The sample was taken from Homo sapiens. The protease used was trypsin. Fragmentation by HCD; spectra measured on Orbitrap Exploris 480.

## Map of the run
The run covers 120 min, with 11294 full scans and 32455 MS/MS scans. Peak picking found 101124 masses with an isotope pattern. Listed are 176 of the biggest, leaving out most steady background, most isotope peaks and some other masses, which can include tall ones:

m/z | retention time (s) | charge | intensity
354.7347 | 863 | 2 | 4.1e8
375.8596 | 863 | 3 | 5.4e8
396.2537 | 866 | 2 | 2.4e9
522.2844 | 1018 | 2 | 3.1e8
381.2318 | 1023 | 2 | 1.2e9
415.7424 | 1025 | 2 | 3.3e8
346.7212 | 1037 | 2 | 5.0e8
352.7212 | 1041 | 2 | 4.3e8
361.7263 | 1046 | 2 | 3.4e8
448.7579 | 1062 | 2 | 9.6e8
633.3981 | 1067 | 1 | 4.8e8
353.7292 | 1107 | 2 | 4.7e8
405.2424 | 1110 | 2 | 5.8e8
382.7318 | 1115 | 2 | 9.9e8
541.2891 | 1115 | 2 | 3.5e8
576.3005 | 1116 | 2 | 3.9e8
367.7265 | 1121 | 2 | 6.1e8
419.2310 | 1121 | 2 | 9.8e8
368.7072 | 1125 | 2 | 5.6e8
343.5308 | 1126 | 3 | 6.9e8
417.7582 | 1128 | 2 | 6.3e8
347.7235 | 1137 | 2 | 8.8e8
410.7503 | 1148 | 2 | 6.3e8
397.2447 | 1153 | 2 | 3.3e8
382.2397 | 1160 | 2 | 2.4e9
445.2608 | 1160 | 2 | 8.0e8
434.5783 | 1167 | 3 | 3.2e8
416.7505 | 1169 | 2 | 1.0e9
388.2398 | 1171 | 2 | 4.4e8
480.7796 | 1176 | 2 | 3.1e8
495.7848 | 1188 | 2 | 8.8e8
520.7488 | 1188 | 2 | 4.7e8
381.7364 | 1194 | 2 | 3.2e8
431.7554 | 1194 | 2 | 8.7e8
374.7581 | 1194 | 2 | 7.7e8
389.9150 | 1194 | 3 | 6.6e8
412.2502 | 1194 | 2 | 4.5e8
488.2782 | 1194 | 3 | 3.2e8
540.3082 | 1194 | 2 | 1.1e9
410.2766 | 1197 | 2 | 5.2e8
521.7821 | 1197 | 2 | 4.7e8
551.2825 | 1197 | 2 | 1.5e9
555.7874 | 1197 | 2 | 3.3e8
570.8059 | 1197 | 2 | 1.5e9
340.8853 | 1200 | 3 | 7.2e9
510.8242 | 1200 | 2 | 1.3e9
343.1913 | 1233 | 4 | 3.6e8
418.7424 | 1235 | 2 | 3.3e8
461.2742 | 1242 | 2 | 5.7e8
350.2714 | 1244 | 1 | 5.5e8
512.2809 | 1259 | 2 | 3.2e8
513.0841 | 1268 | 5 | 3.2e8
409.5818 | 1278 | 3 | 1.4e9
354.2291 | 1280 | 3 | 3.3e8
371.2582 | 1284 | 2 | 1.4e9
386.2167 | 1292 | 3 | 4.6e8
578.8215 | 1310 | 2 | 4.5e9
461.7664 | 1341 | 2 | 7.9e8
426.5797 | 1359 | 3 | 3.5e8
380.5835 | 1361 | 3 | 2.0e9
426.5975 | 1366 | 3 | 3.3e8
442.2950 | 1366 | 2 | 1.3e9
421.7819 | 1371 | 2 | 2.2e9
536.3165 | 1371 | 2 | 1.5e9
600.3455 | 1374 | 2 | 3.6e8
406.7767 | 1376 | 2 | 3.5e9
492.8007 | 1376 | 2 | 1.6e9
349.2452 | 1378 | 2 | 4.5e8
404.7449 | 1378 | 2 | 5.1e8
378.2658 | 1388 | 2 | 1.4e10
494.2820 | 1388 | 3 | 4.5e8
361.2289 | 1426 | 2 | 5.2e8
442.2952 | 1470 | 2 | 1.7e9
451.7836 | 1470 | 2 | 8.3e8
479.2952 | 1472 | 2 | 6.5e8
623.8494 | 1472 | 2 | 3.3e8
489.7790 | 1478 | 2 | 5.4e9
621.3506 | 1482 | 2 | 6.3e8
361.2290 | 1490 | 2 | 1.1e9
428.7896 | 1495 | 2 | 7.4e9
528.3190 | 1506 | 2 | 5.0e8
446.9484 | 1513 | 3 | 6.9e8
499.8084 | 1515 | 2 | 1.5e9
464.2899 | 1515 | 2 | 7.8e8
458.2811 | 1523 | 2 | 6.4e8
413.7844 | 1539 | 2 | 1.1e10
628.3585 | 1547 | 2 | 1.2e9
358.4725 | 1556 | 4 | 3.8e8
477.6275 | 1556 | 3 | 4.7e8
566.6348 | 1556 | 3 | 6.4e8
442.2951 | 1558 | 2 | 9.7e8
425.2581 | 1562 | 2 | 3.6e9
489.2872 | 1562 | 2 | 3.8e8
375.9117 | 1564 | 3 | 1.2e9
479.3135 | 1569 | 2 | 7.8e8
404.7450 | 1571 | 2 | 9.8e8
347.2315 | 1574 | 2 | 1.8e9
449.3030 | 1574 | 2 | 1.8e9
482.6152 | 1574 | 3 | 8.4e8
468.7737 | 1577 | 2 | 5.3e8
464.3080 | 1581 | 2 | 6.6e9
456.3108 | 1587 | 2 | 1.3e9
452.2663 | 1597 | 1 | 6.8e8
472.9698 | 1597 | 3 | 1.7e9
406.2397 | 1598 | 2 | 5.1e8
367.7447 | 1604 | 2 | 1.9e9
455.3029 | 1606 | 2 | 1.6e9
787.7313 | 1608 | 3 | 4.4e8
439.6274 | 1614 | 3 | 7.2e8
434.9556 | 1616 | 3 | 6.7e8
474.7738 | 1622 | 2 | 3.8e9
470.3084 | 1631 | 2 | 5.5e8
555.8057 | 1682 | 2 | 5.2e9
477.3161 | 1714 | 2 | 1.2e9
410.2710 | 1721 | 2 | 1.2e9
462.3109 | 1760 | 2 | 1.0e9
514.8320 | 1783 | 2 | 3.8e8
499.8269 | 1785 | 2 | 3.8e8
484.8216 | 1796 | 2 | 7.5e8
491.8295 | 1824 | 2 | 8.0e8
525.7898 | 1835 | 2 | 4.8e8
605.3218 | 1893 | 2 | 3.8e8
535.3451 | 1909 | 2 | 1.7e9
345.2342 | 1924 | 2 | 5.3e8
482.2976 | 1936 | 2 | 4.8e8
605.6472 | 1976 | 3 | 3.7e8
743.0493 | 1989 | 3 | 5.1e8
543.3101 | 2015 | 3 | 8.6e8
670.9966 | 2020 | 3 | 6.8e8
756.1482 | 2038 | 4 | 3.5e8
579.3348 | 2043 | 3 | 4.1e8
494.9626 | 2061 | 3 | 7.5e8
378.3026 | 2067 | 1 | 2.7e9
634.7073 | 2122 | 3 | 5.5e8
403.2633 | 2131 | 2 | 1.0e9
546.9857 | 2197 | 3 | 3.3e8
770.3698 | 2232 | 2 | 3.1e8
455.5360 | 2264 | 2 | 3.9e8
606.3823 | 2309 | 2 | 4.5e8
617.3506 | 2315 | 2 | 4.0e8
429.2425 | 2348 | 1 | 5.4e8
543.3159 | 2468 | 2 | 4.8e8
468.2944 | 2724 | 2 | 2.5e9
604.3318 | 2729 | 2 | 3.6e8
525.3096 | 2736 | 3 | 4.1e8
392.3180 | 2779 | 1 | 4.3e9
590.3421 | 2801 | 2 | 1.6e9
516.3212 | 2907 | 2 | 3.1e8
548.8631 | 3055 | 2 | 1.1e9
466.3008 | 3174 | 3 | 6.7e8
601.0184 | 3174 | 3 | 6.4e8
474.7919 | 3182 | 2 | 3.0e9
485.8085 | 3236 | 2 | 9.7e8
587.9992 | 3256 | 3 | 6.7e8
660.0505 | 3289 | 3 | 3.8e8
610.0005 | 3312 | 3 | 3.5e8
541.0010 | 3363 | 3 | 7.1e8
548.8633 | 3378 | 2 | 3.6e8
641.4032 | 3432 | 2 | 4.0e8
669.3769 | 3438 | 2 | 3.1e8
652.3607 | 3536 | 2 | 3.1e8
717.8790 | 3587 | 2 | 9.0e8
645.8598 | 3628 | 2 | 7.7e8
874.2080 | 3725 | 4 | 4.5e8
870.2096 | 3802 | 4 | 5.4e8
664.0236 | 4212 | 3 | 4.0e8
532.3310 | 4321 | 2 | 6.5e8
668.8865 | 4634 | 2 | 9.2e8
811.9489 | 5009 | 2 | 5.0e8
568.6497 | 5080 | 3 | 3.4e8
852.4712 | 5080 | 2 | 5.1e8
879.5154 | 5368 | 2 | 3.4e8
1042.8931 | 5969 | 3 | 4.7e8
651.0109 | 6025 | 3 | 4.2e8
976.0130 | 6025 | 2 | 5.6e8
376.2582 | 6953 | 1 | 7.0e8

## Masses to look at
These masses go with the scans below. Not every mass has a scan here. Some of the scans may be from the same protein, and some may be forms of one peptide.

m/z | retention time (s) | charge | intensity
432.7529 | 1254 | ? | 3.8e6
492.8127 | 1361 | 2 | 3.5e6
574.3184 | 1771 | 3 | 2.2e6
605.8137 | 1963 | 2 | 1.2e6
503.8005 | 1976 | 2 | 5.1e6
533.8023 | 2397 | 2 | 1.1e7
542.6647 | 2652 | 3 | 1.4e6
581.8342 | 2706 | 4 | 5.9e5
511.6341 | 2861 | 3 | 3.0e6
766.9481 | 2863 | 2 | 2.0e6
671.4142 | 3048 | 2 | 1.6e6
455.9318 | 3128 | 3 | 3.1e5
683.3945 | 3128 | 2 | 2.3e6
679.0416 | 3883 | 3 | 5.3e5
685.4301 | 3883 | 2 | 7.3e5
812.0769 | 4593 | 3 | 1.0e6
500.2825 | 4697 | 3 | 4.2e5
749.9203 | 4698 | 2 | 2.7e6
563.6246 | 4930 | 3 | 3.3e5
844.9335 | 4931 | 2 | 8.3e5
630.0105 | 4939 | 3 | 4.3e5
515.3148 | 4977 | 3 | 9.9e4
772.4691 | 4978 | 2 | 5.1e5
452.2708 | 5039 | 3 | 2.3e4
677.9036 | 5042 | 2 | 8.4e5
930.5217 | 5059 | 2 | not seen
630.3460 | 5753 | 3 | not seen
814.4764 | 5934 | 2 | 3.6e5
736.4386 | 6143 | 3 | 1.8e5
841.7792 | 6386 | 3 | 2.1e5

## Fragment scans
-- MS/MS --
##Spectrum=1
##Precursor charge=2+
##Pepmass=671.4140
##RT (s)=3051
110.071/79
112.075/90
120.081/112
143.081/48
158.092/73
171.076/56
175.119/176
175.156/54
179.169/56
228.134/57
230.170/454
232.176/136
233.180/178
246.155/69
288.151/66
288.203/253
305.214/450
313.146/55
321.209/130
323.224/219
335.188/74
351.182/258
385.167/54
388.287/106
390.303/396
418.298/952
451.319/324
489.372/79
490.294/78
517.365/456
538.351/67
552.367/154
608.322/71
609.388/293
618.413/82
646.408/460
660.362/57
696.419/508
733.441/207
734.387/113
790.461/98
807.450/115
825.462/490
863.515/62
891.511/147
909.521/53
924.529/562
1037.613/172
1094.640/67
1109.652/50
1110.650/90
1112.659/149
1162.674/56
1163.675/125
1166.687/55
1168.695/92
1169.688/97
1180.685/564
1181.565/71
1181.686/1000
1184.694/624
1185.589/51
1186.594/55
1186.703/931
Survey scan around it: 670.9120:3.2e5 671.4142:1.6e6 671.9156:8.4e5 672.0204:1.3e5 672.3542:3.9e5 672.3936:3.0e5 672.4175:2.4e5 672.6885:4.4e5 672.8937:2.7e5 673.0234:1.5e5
Annotated peaks: y1 = 451.319; y2 = 552.367; y3 = 609.388; y4 = 696.419; y5 = 825.462; y6 = 924.529; b1 = 418.298; b2 = 517.365; b3 = 646.408; b4 = 733.441; b5 = 790.461; b6 = 891.511; y5-H2O = 807.450; a1 = 390.303; a2 = 489.372; a3 = 618.413; a6 = 863.515; intact tag = 305.214
Likeliest peptide: (+304.21)-LVESGTK(+304.21)
Match confidence: 99%
Close rivals: -
Source protein: Engulfment and cell motility protein 2 (ELMO2, Q96JJ3)

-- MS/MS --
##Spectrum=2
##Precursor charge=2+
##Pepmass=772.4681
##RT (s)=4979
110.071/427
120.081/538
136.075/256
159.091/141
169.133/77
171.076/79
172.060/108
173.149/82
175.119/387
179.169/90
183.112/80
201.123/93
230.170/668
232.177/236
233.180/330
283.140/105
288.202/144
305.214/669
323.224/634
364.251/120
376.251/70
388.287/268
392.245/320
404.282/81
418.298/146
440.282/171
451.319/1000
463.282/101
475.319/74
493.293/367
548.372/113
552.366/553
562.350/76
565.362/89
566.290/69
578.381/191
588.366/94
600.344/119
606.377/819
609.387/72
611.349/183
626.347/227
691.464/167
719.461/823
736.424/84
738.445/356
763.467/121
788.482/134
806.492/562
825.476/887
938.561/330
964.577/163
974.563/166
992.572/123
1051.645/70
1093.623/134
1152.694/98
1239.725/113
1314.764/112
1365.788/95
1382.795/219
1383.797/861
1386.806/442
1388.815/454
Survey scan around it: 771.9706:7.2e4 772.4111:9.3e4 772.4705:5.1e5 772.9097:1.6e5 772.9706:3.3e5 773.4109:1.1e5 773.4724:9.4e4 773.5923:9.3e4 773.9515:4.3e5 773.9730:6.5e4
Annotated peaks: y1 = 451.319; y2 = 552.366; y3 = 738.445; y4 = 825.476; y5 = 938.561; y6 = 1051.645; y7 = 1152.694; b1 = 392.245; b2 = 493.293; b3 = 606.377; b4 = 719.461; b5 = 806.492; b6 = 992.572; b7 = 1093.623; b3-H2O = 588.366; b5-H2O = 788.482; b6-H2O = 974.563; a1 = 364.251; a3 = 578.381; a4 = 691.464; a6 = 964.577; parent-H2O++ = 763.467; internal IS-H2O = 183.112; internal IS = 201.123; W immonium = 159.091; intact tag = 305.214
Likeliest peptide: (+304.21)-STLISWTK(+304.21)
Match confidence: 99%
Close rivals: -
Source protein: Hexokinase-3 (HK3, P52790)

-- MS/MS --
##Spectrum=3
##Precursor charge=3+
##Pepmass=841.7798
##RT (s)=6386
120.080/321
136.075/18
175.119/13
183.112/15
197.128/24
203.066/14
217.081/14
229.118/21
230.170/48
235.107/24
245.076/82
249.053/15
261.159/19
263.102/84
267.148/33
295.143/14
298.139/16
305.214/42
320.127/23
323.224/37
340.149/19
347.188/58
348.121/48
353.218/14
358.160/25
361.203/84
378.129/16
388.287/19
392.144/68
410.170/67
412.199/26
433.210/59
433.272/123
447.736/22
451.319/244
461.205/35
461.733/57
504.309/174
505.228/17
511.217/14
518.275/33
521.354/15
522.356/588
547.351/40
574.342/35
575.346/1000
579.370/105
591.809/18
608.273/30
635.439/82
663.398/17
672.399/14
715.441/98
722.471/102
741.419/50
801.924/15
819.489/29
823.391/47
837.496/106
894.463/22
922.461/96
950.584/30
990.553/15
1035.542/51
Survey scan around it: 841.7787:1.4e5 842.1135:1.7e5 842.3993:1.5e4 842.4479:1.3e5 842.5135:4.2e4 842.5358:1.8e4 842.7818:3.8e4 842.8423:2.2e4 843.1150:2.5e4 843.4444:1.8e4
Annotated peaks: y1 = 451.319; y2 = 522.356; y3 = 635.439; y4 = 722.471; y5 = 837.496; y6 = 950.584; b1 = 433.272; b2 = 504.309; b3 = 575.346; b4 = 672.399; b5 = 823.391; b6 = 922.461; b7 = 1035.542; y5-H2O = 819.489; a3 = 547.351; a6 = 894.463; internal DS = 203.066; internal DE-CO = 217.081; internal LD = 229.118; internal FD-CO = 235.107; internal DE = 245.076; internal PC(+47.98) = 249.053; internal LF = 261.159; internal FD = 263.102; internal FF-CO = 267.148; internal FF = 295.143; internal DEL-H2O = 340.149; internal PC(+47.98)V = 348.121; internal DEL = 358.160; internal FDE = 392.144; internal FFD = 410.170; internal PC(+47.98)VL = 461.205; internal FDEL = 505.228; internal C(+47.98)VLF = 511.217; internal PC(+47.98)VLF = 608.273; F immonium = 120.080; intact tag = 305.214
Likeliest peptide: (+304.21)-QAAPC(+47.98)VLFFDELDSIAK(+304.21)
Match confidence: 90%
Close rivals: -
Source protein: Transitional endoplasmic reticulum ATPase (VCP, P55072)

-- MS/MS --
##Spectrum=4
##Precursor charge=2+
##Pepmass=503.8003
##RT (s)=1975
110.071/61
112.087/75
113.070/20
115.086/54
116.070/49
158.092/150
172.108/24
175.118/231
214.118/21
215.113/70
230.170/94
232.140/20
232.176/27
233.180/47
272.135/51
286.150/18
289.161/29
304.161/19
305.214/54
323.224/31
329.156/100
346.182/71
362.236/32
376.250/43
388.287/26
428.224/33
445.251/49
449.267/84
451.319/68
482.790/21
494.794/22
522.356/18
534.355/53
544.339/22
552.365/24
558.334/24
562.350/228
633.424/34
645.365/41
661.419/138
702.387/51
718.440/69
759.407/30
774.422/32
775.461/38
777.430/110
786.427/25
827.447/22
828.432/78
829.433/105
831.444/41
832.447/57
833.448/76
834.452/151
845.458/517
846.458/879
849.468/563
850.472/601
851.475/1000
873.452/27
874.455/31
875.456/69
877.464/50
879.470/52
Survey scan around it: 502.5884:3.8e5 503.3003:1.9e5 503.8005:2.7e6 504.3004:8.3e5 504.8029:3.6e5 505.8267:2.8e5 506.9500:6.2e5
Annotated peaks: y1 = 175.118; y2 = 232.140; y3 = 289.161; y4 = 346.182; y5 = 445.251; y6 = 558.334; y7 = 645.365; b1 = 362.236; b2 = 449.267; b3 = 562.350; b4 = 661.419; b5 = 718.440; b6 = 775.461; y1-NH3 = 158.092; y2-NH3 = 215.113; y3-NH3 = 272.135; y4-NH3 = 329.156; y5-NH3 = 428.224; b3-H2O = 544.339; a3 = 534.355; a4 = 633.424; parent-H2O++ = 494.794; internal VGG = 214.118; R-NH3 immonium = 112.087; intact tag = 305.214
Likeliest peptide: (+304.21)-GSLVGGGR
Match confidence: 99%
Close rivals: -
Source protein: Constitutive coactivator of PPAR-gamma-like protein 1 (FAM120A, Q9NZB2)

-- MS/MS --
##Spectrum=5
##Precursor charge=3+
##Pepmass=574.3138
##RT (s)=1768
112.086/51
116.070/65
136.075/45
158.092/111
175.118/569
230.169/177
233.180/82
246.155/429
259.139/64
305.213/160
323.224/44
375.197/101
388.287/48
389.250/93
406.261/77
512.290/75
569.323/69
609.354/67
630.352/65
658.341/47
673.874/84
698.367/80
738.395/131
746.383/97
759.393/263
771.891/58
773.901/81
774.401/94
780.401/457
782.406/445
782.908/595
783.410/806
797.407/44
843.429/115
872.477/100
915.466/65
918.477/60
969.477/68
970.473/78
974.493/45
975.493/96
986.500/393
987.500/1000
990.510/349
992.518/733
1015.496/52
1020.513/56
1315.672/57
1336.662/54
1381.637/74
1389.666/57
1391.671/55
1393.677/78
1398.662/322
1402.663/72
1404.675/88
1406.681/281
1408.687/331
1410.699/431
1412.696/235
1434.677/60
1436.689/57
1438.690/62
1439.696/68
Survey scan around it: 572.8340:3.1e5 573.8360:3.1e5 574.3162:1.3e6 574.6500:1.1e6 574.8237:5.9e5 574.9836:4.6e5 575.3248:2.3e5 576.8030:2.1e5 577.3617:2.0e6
Annotated peaks: y1 = 175.118; y2 = 246.155; y3 = 375.197; y6++ = 512.290; y8 = 1315.672; y8++ = 658.341; b1 = 406.261; b2 = 569.323; b3 = 698.367; b5++ = 609.354; b6++ = 673.874; b7++ = 738.395; y1-NH3 = 158.092; R-NH3 immonium = 112.086; Y immonium = 136.075; intact tag = 305.213
Likeliest peptide: (+304.21)-TYESK(+304.21)EEAR
Match confidence: 99%
Close rivals: -
Source protein: Cathepsin F (CTSF, Q9UBX1)

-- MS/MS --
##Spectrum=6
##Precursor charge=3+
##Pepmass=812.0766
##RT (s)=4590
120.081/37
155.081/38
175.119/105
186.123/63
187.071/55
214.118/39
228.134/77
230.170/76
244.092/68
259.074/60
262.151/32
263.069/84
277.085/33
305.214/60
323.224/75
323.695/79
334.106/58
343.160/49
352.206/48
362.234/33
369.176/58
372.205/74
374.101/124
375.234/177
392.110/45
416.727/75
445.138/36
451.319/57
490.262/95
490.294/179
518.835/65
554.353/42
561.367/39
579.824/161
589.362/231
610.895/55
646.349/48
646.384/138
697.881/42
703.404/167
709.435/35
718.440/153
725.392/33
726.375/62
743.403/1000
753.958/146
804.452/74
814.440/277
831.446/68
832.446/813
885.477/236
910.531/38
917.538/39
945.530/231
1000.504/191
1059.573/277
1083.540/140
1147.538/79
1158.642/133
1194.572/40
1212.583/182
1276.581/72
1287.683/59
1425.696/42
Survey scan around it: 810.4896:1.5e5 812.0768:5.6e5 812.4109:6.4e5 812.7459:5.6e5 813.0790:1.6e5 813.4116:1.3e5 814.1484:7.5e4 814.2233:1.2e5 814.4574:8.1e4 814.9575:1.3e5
Annotated peaks: y1 = 175.119; y2 = 262.151; y3 = 375.234; y4 = 490.262; y6 = 646.349; y7 = 743.403; y7++ = 372.205; y8 = 814.440; y9 = 885.477; y10 = 1000.504; y11 = 1147.538; y12 = 1276.581; b1 = 362.234; b2 = 490.294; b3 = 589.362; b4 = 646.384; b5 = 703.404; b6 = 832.446; b7 = 945.530; b8 = 1059.573; b9 = 1158.642; b10 = 1287.683; y7-H2O = 725.392; y7-NH3 = 726.375; y11-CH4SO = 1083.540; y12-CH4SO = 1212.583; y14-CH4SO = 1425.696; a3 = 561.367; a6 = 804.452; a7 = 917.538; internal PG = 155.081; internal NV-CO = 186.123; internal GE = 187.071; internal NV = 214.118; internal QV = 228.134; internal GGE = 244.092; internal EM(+15.99)-H2O = 259.074; internal M(+15.99)D = 263.069; internal EM(+15.99) = 277.085; internal M(+15.99)DA = 334.106; internal NVE = 343.160; internal PGVD = 369.176; internal EM(+15.99)D-H2O = 374.101; internal EM(+15.99)D = 392.110; intact tag = 305.214
Likeliest peptide: (+304.21)-GQVGGEINVEM(+15.99)DAAPGVDLSR
Match confidence: 99%
Close rivals: -
Source protein: Keratin, type I cytoskeletal 17 (KRT17, Q04695) (or a close relative), a common contaminant

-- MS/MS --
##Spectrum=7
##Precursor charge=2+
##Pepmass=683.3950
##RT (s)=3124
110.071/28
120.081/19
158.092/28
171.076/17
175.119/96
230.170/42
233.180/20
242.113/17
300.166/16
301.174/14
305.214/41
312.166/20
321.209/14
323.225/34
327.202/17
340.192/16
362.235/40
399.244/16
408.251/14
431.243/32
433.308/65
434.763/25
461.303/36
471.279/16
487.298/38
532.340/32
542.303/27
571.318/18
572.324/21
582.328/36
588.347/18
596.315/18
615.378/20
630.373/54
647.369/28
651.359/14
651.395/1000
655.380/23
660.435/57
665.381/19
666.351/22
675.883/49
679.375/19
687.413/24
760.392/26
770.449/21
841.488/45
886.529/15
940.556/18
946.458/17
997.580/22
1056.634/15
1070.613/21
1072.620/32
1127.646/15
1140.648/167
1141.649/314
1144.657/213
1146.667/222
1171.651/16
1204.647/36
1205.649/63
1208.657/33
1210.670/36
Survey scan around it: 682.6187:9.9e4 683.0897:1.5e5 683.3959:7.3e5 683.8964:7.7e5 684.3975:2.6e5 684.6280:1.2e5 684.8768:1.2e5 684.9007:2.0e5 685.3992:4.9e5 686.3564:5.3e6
Annotated peaks: y1 = 175.119; y5 = 487.298; y6 = 588.347; y7 = 687.413; b1 = 362.235; b2 = 461.303; b3 = 532.340; b4 = 679.375; y1-NH3 = 158.092; y3-NH3 = 300.166; y6-NH3 = 571.318; y8-CH4SO = 770.449; y9-CH4SO = 841.488; y10-CH4SO = 940.556; b4-CH4SO = 615.378; b7-CH4SO = 886.529; b9-CH4SO = 1056.634; a2 = 433.308; parent-CH4SO++ = 651.395; intact tag = 305.214
Likeliest peptide: (+304.21)-GVAM(+15.99)VTAVAAR
Match confidence: 90%
Close rivals: -
Source protein: Hexokinase-3 (HK3, P52790)

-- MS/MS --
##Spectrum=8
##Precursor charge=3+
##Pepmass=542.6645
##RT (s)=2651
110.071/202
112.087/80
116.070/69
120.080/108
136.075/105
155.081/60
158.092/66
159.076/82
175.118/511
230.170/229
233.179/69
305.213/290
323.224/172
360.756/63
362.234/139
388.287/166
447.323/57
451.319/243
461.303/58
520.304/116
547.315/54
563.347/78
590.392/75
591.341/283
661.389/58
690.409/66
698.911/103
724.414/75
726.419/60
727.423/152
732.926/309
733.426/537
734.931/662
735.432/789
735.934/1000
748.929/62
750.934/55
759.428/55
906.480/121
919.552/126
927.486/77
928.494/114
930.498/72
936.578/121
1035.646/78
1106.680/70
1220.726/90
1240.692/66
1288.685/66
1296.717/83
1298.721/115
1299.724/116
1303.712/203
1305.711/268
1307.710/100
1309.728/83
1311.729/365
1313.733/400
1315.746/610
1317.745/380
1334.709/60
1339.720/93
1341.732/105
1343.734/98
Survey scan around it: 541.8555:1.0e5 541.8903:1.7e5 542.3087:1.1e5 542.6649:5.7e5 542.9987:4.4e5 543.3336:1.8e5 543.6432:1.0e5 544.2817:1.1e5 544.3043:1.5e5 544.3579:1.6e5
Annotated peaks: y1 = 175.118; y3++ = 360.756; y5 = 936.578; y6 = 1035.646; y7 = 1106.680; y8 = 1220.726; b2 = 520.304; b3 = 591.341; b4 = 690.409; b6 = 906.480; y1-NH3 = 158.092; y2-NH3 = 590.392; y5-NH3 = 919.552; b5-H2O = 759.428; a3 = 563.347; R-NH3 immonium = 112.087; intact tag = 305.213
Likeliest peptide: (+304.21)-TNAVSEIK(+304.21)R
Match confidence: 99%
Close rivals: -
Source protein: Drebrin-like protein (DBNL, Q9UJU6)

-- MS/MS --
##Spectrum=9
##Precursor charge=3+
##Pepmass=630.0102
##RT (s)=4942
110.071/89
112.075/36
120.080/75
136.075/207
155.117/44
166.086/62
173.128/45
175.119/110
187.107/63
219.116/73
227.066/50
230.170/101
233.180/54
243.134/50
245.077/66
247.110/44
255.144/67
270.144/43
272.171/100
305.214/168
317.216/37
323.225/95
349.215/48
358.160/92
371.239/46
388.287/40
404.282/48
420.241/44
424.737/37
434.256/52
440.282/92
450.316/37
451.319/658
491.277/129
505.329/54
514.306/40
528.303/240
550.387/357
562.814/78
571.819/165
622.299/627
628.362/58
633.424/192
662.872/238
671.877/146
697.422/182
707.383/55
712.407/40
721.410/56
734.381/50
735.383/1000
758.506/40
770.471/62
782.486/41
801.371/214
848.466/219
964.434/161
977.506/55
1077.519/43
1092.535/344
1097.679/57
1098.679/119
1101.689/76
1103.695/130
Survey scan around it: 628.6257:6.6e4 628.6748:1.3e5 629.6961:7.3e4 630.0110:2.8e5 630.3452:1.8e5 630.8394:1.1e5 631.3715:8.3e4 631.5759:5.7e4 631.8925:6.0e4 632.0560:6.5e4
Annotated peaks: y1 = 451.319; y2 = 550.387; y3 = 697.422; y3++ = 349.215; b1 = 420.241; b3 = 622.299; b4 = 735.383; b5 = 848.466; b6 = 977.506; b7 = 1092.535; y3-CH4SO = 633.424; y3-CH4SO++ = 317.216; a4 = 707.383; internal VM(+15.99)-CO = 219.116; internal ED-H2O = 227.066; internal IE = 243.134; internal ED = 245.077; internal VM(+15.99) = 247.110; internal IED = 358.160; intact tag = 305.214
Likeliest peptide: (+304.21)-DSDIIEDVM(+15.99)VK(+304.21)
Match confidence: 99%
Close rivals: -
Source protein: Endonuclease domain-containing 1 protein (ENDOD1, O94919)

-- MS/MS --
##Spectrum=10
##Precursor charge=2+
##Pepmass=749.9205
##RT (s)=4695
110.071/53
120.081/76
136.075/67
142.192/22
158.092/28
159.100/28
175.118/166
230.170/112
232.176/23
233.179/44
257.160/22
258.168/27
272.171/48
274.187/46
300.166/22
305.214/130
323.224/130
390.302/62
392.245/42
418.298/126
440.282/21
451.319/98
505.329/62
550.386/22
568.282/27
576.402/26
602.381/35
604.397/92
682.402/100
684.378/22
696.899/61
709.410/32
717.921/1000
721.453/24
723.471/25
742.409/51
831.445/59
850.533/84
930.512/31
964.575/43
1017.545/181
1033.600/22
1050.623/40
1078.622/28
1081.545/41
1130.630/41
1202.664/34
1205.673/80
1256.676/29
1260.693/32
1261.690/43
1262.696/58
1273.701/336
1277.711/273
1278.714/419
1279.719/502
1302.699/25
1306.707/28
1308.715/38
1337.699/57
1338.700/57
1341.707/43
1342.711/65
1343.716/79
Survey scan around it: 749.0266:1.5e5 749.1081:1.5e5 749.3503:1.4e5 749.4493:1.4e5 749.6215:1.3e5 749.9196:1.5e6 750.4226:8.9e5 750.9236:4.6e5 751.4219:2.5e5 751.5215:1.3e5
Annotated peaks: y1 = 175.118; y2 = 274.187; y9 = 1081.545; b1 = 418.298; b2 = 505.329; b3 = 604.397; b5 = 850.533; b6 = 964.575; b7 = 1078.622; y1-NH3 = 158.092; y2-NH3 = 257.160; y6-CH4SO = 684.378; y7-CH4SO = 831.445; y8-CH4SO = 930.512; y9-CH4SO = 1017.545; b9-H2O = 1306.707; a1 = 390.302; a3 = 576.402; a7 = 1050.623; parent-CH4SO++ = 717.921; F immonium = 120.081; intact tag = 305.214
Likeliest peptide: (+304.21)-LSVFVNNM(+15.99)VR
Match confidence: 99%
Close rivals: -
Source protein: Cathepsin F (CTSF, Q9UBX1)

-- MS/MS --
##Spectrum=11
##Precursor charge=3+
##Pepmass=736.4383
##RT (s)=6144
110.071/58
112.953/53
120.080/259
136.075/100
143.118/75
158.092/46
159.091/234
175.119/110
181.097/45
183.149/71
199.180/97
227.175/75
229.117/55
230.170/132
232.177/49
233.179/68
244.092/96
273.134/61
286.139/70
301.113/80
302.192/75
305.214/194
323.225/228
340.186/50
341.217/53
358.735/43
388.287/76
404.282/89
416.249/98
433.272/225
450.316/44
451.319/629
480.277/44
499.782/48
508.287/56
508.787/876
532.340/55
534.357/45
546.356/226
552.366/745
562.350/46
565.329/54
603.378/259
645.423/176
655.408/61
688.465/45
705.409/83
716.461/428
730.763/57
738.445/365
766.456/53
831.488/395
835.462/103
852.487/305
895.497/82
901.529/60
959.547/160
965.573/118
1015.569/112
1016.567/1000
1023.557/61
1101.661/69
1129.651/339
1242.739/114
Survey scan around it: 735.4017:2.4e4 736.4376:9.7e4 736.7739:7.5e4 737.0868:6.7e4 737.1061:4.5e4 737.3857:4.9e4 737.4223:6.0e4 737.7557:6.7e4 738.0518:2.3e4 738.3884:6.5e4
Annotated peaks: y1 = 451.319; y2 = 552.366; y3 = 738.445; y4 = 852.487; y5 = 965.573; b1 = 433.272; b2 = 546.356; b3 = 603.378; b4 = 716.461; b5 = 831.488; b6 = 959.547; b7 = 1016.567; b8 = 1129.651; b9 = 1242.739; y2-H2O = 534.357; y4-NH3 = 835.462; a4 = 688.465; a8 = 1101.661; parent-NH3+++ = 730.763; internal IL-CO = 199.180; internal IL = 227.175; internal LD = 229.117; internal DQ = 244.092; internal GLD = 286.139; internal DQG = 301.113; internal LLN = 341.217; W immonium = 159.091; intact tag = 305.214
Likeliest peptide: (+304.21)-QLGLDQGILLNWTK(+304.21)
Match confidence: 99%
Close rivals: -
Source protein: Hexokinase-3 (HK3, P52790)

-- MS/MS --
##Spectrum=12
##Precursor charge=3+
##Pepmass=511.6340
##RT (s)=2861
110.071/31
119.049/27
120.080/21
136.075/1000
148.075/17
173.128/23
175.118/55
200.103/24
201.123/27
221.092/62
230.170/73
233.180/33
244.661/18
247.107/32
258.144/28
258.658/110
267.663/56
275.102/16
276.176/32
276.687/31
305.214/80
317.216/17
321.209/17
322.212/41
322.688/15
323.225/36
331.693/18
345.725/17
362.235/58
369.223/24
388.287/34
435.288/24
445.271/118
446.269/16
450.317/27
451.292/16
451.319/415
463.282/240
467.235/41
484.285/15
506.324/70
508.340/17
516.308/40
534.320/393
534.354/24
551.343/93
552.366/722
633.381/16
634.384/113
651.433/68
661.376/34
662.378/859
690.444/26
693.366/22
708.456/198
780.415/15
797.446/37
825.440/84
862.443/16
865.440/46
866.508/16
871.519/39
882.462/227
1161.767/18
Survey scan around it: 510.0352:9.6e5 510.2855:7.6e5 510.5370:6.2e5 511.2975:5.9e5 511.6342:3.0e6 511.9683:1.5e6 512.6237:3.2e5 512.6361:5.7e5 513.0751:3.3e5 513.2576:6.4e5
Annotated peaks: y1 = 451.319; y2 = 552.366; y2++ = 276.687; y3 = 651.433; y4 = 708.456; y5 = 871.519; b1 = 362.235; b2 = 463.282; b3 = 534.320; b4 = 662.378; b5 = 825.440; b6 = 882.462; y2-H2O = 534.354; y3-H2O++ = 317.216; y4-H2O = 690.444; y4-H2O++ = 345.725; b2-H2O = 445.271; b3-H2O = 516.308; b6-NH3 = 865.440; a2 = 435.288; a3 = 506.324; a4 = 634.384; a5 = 797.446; internal VT-CO = 173.128; internal AQ = 200.103; internal VT = 201.123; internal YG = 221.092; internal GVT = 258.144; Y immonium = 136.075; intact tag = 305.214
Likeliest peptide: (+304.21)-GTAQYGVTK(+304.21)
Match confidence: 99%
Close rivals: -
Source protein: Cathepsin F (CTSF, Q9UBX1)

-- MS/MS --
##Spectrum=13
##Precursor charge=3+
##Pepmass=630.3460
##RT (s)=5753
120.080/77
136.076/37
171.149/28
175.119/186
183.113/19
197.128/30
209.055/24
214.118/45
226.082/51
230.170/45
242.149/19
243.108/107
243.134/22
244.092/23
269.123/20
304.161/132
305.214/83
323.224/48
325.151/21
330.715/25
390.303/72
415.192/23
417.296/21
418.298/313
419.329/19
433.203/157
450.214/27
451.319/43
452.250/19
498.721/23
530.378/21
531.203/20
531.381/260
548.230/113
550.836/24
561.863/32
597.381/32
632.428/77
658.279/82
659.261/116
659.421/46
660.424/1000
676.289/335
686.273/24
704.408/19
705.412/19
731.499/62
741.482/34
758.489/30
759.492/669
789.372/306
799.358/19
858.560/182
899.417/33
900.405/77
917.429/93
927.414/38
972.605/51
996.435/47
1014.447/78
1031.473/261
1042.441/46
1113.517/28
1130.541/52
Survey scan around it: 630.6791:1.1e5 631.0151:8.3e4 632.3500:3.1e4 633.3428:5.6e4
Annotated peaks: y1 = 175.119; y2 = 304.161; y3 = 433.203; y4 = 548.230; y5 = 676.289; y6 = 789.372; y7 = 917.429; y8 = 1031.473; y9 = 1130.541; b1 = 418.298; b2 = 531.381; b3 = 660.424; b4 = 759.492; b5 = 858.560; b6 = 972.605; y3-H2O = 415.192; y4-NH3 = 531.203; y5-H2O = 658.279; y5-NH3 = 659.261; y7-H2O = 899.417; y7-NH3 = 900.405; y7-H2O++ = 450.214; y8-NH3 = 1014.447; y9-NH3 = 1113.517; b4-H2O = 741.482; a1 = 390.303; a3 = 632.428; a4 = 731.499; internal VN = 214.118; internal QI = 242.149; internal NQ = 243.108; internal LE = 243.134; internal QD = 244.092; intact tag = 305.214
Likeliest peptide: (+304.21)-ILEVVNQIQDEER
Match confidence: 99%
Close rivals: -
Source protein: Endonuclease domain-containing 1 protein (ENDOD1, O94919)

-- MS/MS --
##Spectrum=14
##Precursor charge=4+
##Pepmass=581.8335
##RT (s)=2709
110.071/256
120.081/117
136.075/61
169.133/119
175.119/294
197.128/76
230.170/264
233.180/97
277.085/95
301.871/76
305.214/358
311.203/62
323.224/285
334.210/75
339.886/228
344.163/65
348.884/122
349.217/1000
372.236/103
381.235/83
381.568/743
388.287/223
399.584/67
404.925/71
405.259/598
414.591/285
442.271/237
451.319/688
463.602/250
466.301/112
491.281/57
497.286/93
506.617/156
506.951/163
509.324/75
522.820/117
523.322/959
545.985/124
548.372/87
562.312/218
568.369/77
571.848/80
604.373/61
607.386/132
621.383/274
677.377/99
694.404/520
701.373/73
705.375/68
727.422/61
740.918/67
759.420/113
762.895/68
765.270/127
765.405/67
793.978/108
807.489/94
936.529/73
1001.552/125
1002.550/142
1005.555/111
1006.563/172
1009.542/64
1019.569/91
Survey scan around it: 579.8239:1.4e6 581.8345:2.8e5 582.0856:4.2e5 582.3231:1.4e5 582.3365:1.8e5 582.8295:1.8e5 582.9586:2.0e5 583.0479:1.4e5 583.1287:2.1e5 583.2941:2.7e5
Annotated peaks: y1 = 451.319; y3 = 694.404; y4 = 807.489; y5 = 936.529; b1 = 442.271; b3++ = 466.301; b3+++ = 311.203; b4++ = 523.322; b4+++ = 349.217; b5++ = 571.848; b5+++ = 381.568; b6++ = 621.383; b6+++ = 414.591; b7+++ = 463.602; b8++ = 759.420; b8+++ = 506.617; y3-NH3 = 677.377; y6-CH4SO = 1019.569; internal PV-CO = 169.133; internal PV = 197.128; internal M(+15.99)E = 277.085; internal PVM(+15.99) = 344.163; internal GK(+304.21)N = 604.373; H immonium = 110.071; intact tag = 305.214; b8+++ isotope = 506.951
Likeliest peptide: (+304.21)-HGK(+304.21)NPVM(+15.99)ELNEK(+304.21)
Match confidence: 99%
Close rivals: -
Source protein: Interleukin enhancer-binding factor 3 (ILF3, Q12906)

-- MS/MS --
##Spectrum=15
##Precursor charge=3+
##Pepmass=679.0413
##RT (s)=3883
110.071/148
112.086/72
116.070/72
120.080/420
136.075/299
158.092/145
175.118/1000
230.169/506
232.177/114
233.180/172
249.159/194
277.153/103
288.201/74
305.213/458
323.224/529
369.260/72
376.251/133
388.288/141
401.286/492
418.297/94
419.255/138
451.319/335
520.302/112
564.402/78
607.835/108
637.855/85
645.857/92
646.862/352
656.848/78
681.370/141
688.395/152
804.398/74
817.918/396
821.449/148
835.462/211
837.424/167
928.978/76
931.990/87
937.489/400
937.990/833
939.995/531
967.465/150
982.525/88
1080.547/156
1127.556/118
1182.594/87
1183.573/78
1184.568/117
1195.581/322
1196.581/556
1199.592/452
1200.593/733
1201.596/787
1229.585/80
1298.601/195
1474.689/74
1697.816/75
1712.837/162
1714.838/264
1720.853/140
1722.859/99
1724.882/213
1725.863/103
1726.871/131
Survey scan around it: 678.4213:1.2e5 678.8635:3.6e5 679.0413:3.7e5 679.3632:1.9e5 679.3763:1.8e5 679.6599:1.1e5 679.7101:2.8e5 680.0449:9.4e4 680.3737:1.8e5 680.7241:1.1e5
Annotated peaks: y1 = 175.118; y2 = 288.201; y3 = 401.286; y7 = 821.449; y11 = 1298.601; b1++ = 369.260; b5++ = 607.835; b6++ = 681.370; b9++ = 817.918; y1-NH3 = 158.092; R-NH3 immonium = 112.086; F immonium = 120.080; intact tag = 305.213
Likeliest peptide: (+304.21)-K(+304.21)TSC(+57.02)EFTGDILR
Match confidence: 99%
Close rivals: -
Source protein: V-type proton ATPase subunit B, brain isoform (ATP6V1B2, P21281)

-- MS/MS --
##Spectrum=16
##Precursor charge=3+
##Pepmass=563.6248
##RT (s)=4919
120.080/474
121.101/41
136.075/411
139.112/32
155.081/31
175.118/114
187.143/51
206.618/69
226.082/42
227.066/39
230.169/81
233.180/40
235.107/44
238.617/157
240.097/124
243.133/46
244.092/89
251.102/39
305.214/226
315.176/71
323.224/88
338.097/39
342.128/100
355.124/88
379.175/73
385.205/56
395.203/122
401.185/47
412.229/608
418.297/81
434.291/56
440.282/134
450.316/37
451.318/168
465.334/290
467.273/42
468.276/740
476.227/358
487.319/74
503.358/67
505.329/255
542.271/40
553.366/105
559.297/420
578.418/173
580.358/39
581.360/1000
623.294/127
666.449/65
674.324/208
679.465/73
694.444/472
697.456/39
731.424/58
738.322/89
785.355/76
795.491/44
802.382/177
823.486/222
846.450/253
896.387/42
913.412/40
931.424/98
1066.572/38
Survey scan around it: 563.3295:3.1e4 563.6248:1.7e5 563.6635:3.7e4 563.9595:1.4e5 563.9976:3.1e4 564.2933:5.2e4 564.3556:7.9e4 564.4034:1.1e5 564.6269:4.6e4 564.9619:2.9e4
Annotated peaks: y1 = 175.118; y3 = 379.175; y4 = 476.227; y4++ = 238.617; y5 = 623.294; y6 = 738.322; b1 = 468.276; b2 = 581.360; b3 = 694.444; b4 = 823.486; b6 = 1066.572; y3-CH4SO = 315.176; y4-CH4SO = 412.229; y4-CH4SO++ = 206.618; y5-CH4SO = 559.297; y6-CH4SO = 674.324; y7-CH4SO = 802.382; y8-CH4SO = 931.424; a1 = 440.282; a2 = 553.366; a3 = 666.449; a4 = 795.491; internal PG = 155.081; internal LE = 243.133; internal QD = 244.092; F immonium = 120.080; Y immonium = 136.075; intact tag = 305.214
Likeliest peptide: (+304.21)-YLLEQDFPGM(+15.99)R
Match confidence: 99%
Close rivals: -
Source protein: EH domain-containing protein 4 (EHD4, Q9H223) (or a close relative)

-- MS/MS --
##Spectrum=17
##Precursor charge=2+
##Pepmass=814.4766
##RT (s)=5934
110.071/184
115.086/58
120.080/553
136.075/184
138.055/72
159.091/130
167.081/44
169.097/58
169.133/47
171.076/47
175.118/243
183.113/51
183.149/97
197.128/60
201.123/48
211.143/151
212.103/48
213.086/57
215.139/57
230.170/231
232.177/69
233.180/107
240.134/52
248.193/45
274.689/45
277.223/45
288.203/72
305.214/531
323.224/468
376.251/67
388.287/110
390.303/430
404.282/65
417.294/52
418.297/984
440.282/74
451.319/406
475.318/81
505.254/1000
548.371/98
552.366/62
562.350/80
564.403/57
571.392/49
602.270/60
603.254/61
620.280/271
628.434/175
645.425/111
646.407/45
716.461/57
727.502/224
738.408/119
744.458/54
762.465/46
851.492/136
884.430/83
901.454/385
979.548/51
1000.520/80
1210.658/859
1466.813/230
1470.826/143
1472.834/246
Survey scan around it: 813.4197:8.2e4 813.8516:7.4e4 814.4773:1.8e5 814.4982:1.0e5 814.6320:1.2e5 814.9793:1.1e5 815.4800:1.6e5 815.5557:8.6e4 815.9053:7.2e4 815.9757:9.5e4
Annotated peaks: y1 = 175.118; y2 = 288.203; y4 = 505.254; y5 = 620.280; y8 = 901.454; y9 = 1000.520; y11 = 1210.658; b1 = 418.297; b3 = 628.434; b4 = 727.502; y5-H2O = 602.270; y5-NH3 = 603.254; y8-NH3 = 884.430; a1 = 390.303; internal PA = 169.097; internal VP-CO = 169.133; internal PL-CO = 183.149; internal VP = 197.128; internal PL = 211.143; intact tag = 305.214
Likeliest peptide: (+304.21)-LPLVPALDGC(+57.02)LR
Match confidence: 99%
Close rivals: -
Source protein: Sex hormone-binding globulin (SHBG, P04278)

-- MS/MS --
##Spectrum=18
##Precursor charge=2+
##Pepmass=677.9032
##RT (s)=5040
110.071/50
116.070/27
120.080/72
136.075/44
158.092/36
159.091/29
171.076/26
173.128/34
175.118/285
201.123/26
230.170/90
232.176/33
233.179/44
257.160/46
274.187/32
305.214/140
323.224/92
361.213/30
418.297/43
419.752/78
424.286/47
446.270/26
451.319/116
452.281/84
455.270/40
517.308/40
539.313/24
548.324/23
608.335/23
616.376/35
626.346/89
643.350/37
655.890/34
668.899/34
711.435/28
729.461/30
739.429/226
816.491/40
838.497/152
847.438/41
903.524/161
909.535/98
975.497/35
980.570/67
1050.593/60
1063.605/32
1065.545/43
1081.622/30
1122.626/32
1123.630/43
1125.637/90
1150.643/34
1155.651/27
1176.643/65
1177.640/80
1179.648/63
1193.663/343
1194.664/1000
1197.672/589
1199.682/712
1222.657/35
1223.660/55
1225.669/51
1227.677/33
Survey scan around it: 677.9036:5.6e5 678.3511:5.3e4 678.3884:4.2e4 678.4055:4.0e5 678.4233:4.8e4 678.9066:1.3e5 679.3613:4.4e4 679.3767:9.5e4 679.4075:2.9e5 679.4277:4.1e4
Annotated peaks: y1 = 175.118; y2 = 274.187; y4 = 446.270; y5 = 517.308; y6 = 616.376; y7 = 729.461; y8 = 816.491; y9 = 903.524; b1 = 452.281; b2 = 539.313; b3 = 626.346; b4 = 739.429; b5 = 838.497; b6 = 909.535; b7 = 980.570; b8 = 1081.622; y1-NH3 = 158.092; y2-NH3 = 257.160; b3-H2O = 608.335; b8-H2O = 1063.605; a1 = 424.286; a4 = 711.435; parent-H2O++ = 668.899; F immonium = 120.080; intact tag = 305.214
Likeliest peptide: (+304.21)-FSSLVAATVR
Match confidence: 99%
Close rivals: -
Source protein: Hexokinase-3 (HK3, P52790)

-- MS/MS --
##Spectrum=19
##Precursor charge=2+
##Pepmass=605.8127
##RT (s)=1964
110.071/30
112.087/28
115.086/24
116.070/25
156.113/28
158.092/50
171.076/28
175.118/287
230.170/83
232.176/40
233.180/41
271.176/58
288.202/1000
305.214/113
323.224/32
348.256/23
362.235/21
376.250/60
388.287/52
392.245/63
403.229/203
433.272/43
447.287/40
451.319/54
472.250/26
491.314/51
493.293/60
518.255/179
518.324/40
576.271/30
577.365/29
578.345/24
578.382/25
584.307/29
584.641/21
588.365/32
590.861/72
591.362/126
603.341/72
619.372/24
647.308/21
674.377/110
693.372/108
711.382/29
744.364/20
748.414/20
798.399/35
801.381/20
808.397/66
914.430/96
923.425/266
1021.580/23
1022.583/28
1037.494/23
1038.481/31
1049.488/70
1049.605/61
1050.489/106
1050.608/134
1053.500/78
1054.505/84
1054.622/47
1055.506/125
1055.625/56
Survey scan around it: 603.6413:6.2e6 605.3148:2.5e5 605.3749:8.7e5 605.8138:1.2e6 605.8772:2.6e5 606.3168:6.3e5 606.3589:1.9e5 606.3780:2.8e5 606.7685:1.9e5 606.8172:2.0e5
Annotated peaks: y1 = 175.118; y2 = 288.202; y3 = 403.229; y4 = 518.255; b1 = 392.245; b2 = 491.314; b3 = 578.345; b4 = 693.372; b5 = 808.397; b6 = 923.425; y1-NH3 = 158.092; y2-NH3 = 271.176; R-NH3 immonium = 112.087; intact tag = 305.214
Likeliest peptide: (+304.21)-SVSDN(+0.98)DIR
Match confidence: 99%
Close rivals: -
Source protein: Transitional endoplasmic reticulum ATPase (VCP, P55072)

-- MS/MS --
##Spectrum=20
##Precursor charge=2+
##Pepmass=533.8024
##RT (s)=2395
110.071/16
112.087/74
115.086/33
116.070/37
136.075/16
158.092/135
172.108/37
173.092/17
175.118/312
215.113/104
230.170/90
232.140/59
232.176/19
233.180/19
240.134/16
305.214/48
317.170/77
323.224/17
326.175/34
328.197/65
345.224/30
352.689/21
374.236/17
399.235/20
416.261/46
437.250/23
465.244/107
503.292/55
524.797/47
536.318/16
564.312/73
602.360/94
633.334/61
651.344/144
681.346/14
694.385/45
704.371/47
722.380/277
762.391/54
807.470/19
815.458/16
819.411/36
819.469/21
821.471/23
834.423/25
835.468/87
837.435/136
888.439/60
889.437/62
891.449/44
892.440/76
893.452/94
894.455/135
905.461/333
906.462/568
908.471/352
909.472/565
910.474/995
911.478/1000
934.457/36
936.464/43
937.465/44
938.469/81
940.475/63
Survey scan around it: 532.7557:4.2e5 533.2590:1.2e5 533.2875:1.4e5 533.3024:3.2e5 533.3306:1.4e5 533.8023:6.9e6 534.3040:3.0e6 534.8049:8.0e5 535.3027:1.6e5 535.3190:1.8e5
Annotated peaks: y1 = 175.118; y2 = 232.140; y3 = 345.224; y4 = 416.261; y5 = 503.292; y6 = 602.360; b1 = 465.244; b2 = 564.312; b3 = 651.344; b4 = 722.380; b5 = 835.468; y1-NH3 = 158.092; y2-NH3 = 215.113; y3-NH3 = 328.197; y4-NH3 = 399.235; b3-H2O = 633.334; b4-H2O = 704.371; a1 = 437.250; a2 = 536.318; a4 = 694.385; a5 = 807.470; parent-H2O++ = 524.797; R-NH3 immonium = 112.087; intact tag = 305.214
Likeliest peptide: (+304.21)-C(+57.02)VSALGR
Match confidence: 99%
Close rivals: -
Source protein: Transforming growth factor beta-1-induced transcript 1 protein (TGFB1I1, O43294)

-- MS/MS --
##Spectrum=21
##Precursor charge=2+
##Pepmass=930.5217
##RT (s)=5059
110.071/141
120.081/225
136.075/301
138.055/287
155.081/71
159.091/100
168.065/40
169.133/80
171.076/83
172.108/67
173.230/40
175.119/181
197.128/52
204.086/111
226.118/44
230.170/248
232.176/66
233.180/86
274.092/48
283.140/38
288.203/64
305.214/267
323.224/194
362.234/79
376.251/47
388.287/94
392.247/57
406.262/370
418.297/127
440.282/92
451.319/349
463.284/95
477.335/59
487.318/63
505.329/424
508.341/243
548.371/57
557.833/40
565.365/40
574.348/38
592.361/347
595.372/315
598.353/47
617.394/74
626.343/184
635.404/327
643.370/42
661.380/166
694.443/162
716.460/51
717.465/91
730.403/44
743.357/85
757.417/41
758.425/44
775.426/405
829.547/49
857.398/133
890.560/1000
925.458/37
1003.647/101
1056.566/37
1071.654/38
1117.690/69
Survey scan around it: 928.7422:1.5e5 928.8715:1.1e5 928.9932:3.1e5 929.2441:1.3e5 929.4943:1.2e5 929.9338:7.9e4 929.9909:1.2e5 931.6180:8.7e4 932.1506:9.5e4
Annotated peaks: no ion series assigned
Likeliest peptide: unknown

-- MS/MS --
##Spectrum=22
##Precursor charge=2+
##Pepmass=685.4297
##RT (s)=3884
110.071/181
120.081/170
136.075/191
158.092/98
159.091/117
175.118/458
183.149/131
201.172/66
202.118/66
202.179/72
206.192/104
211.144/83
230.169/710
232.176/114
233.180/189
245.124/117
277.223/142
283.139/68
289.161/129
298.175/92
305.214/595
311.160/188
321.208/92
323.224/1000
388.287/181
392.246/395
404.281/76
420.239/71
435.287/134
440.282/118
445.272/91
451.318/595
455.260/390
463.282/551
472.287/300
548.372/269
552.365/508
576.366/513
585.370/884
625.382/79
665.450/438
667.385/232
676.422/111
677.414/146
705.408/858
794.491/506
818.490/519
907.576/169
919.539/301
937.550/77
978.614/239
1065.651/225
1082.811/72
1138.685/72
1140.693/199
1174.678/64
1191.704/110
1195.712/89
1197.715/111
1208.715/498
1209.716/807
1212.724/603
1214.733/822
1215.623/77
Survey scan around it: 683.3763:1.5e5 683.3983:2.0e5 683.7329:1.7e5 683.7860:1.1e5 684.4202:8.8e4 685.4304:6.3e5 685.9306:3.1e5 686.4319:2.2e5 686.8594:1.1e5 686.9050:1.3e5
Annotated peaks: y1 = 451.318; y2 = 552.365; y3 = 665.450; y4 = 794.491; y5 = 907.576; y6 = 978.614; b1 = 392.246; b2 = 463.282; b3 = 576.366; b4 = 705.408; b5 = 818.490; b6 = 919.539; b2-H2O = 445.272; a2 = 435.287; a3 = 548.372; a4 = 677.414; parent-H2O++ = 676.422; intact tag = 305.214
Likeliest peptide: (+304.21)-SAIELTK(+304.21)
Match confidence: 99%
Close rivals: -
Source protein: Engulfment and cell motility protein 2 (ELMO2, Q96JJ3)

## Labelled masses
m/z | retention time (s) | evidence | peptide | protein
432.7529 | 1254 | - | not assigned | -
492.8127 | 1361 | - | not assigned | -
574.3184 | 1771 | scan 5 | (+304.21)-TYESK(+304.21)EEAR | CTSF
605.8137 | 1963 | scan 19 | (+304.21)-SVSDN(+0.98)DIR | VCP
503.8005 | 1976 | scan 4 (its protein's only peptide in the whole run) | (+304.21)-GSLVGGGR | FAM120A (rests on one peptide)
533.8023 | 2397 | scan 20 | (+304.21)-C(+57.02)VSALGR | TGFB1I1
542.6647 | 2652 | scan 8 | (+304.21)-TNAVSEIK(+304.21)R | DBNL
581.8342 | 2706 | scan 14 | (+304.21)-HGK(+304.21)NPVM(+15.99)ELNEK(+304.21) | ILF3
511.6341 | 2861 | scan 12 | (+304.21)-GTAQYGVTK(+304.21) | CTSF
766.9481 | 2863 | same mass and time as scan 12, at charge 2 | (+304.21)-GTAQYGVTK(+304.21) | CTSF
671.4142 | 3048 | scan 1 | (+304.21)-LVESGTK(+304.21) | ELMO2
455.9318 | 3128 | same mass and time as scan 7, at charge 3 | (+304.21)-GVAM(+15.99)VTAVAAR | HK3
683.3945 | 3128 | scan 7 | (+304.21)-GVAM(+15.99)VTAVAAR | HK3
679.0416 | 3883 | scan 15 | (+304.21)-K(+304.21)TSC(+57.02)EFTGDILR | ATP6V1B2
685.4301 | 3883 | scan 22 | (+304.21)-SAIELTK(+304.21) | ELMO2
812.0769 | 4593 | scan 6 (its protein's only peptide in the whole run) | (+304.21)-GQVGGEINVEM(+15.99)DAAPGVDLSR | KRT17 (or a close relative), a contaminant (rests on one peptide)
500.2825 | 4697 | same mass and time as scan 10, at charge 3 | (+304.21)-LSVFVNNM(+15.99)VR | CTSF
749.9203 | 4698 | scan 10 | (+304.21)-LSVFVNNM(+15.99)VR | CTSF
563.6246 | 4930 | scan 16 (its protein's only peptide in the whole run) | (+304.21)-YLLEQDFPGM(+15.99)R | EHD4 (or a close relative) (rests on one peptide)
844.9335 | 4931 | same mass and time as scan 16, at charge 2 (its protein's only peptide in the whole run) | (+304.21)-YLLEQDFPGM(+15.99)R | EHD4 (or a close relative) (rests on one peptide)
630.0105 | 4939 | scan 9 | (+304.21)-DSDIIEDVM(+15.99)VK(+304.21) | ENDOD1
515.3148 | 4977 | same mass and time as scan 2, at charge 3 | (+304.21)-STLISWTK(+304.21) | HK3
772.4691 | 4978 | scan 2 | (+304.21)-STLISWTK(+304.21) | HK3
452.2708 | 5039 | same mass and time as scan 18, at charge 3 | (+304.21)-FSSLVAATVR | HK3
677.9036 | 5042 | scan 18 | (+304.21)-FSSLVAATVR | HK3
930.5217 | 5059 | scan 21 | not assigned | -
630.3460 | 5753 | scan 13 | (+304.21)-ILEVVNQIQDEER | ENDOD1
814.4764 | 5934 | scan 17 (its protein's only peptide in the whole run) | (+304.21)-LPLVPALDGC(+57.02)LR | SHBG (rests on one peptide)
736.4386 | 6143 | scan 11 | (+304.21)-QLGLDQGILLNWTK(+304.21) | HK3
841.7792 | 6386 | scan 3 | (+304.21)-QAAPC(+47.98)VLFFDELDSIAK(+304.21) | VCP

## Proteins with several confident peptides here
- Scans 1 and 22: 2 peptides of Engulfment and cell motility protein 2 (ELMO2, Q96JJ3). These scans cover residues 132-138 and 409-415 of its 720 residues.
- Scans 2, 7, 11 and 18: 4 peptides of Hexokinase-3 (HK3, P52790). These scans cover residues 179-186, 465-475, 614-627 and 877-886 of its 923 residues.
- Scans 3 and 19: 2 peptides of Transitional endoplasmic reticulum ATPase (VCP, P55072). These scans cover residues 568-584 and 746-753 of its 806 residues.
- Scans 5, 10 and 12: 3 peptides of Cathepsin F (CTSF, Q9UBX1). These scans cover residues 197-205, 208-217 and 227-235 of its 484 residues.
- Scans 9 and 13: 2 peptides of Endonuclease domain-containing 1 protein (ENDOD1, O94919). These scans cover residues 242-252 and 282-294 of its 500 residues.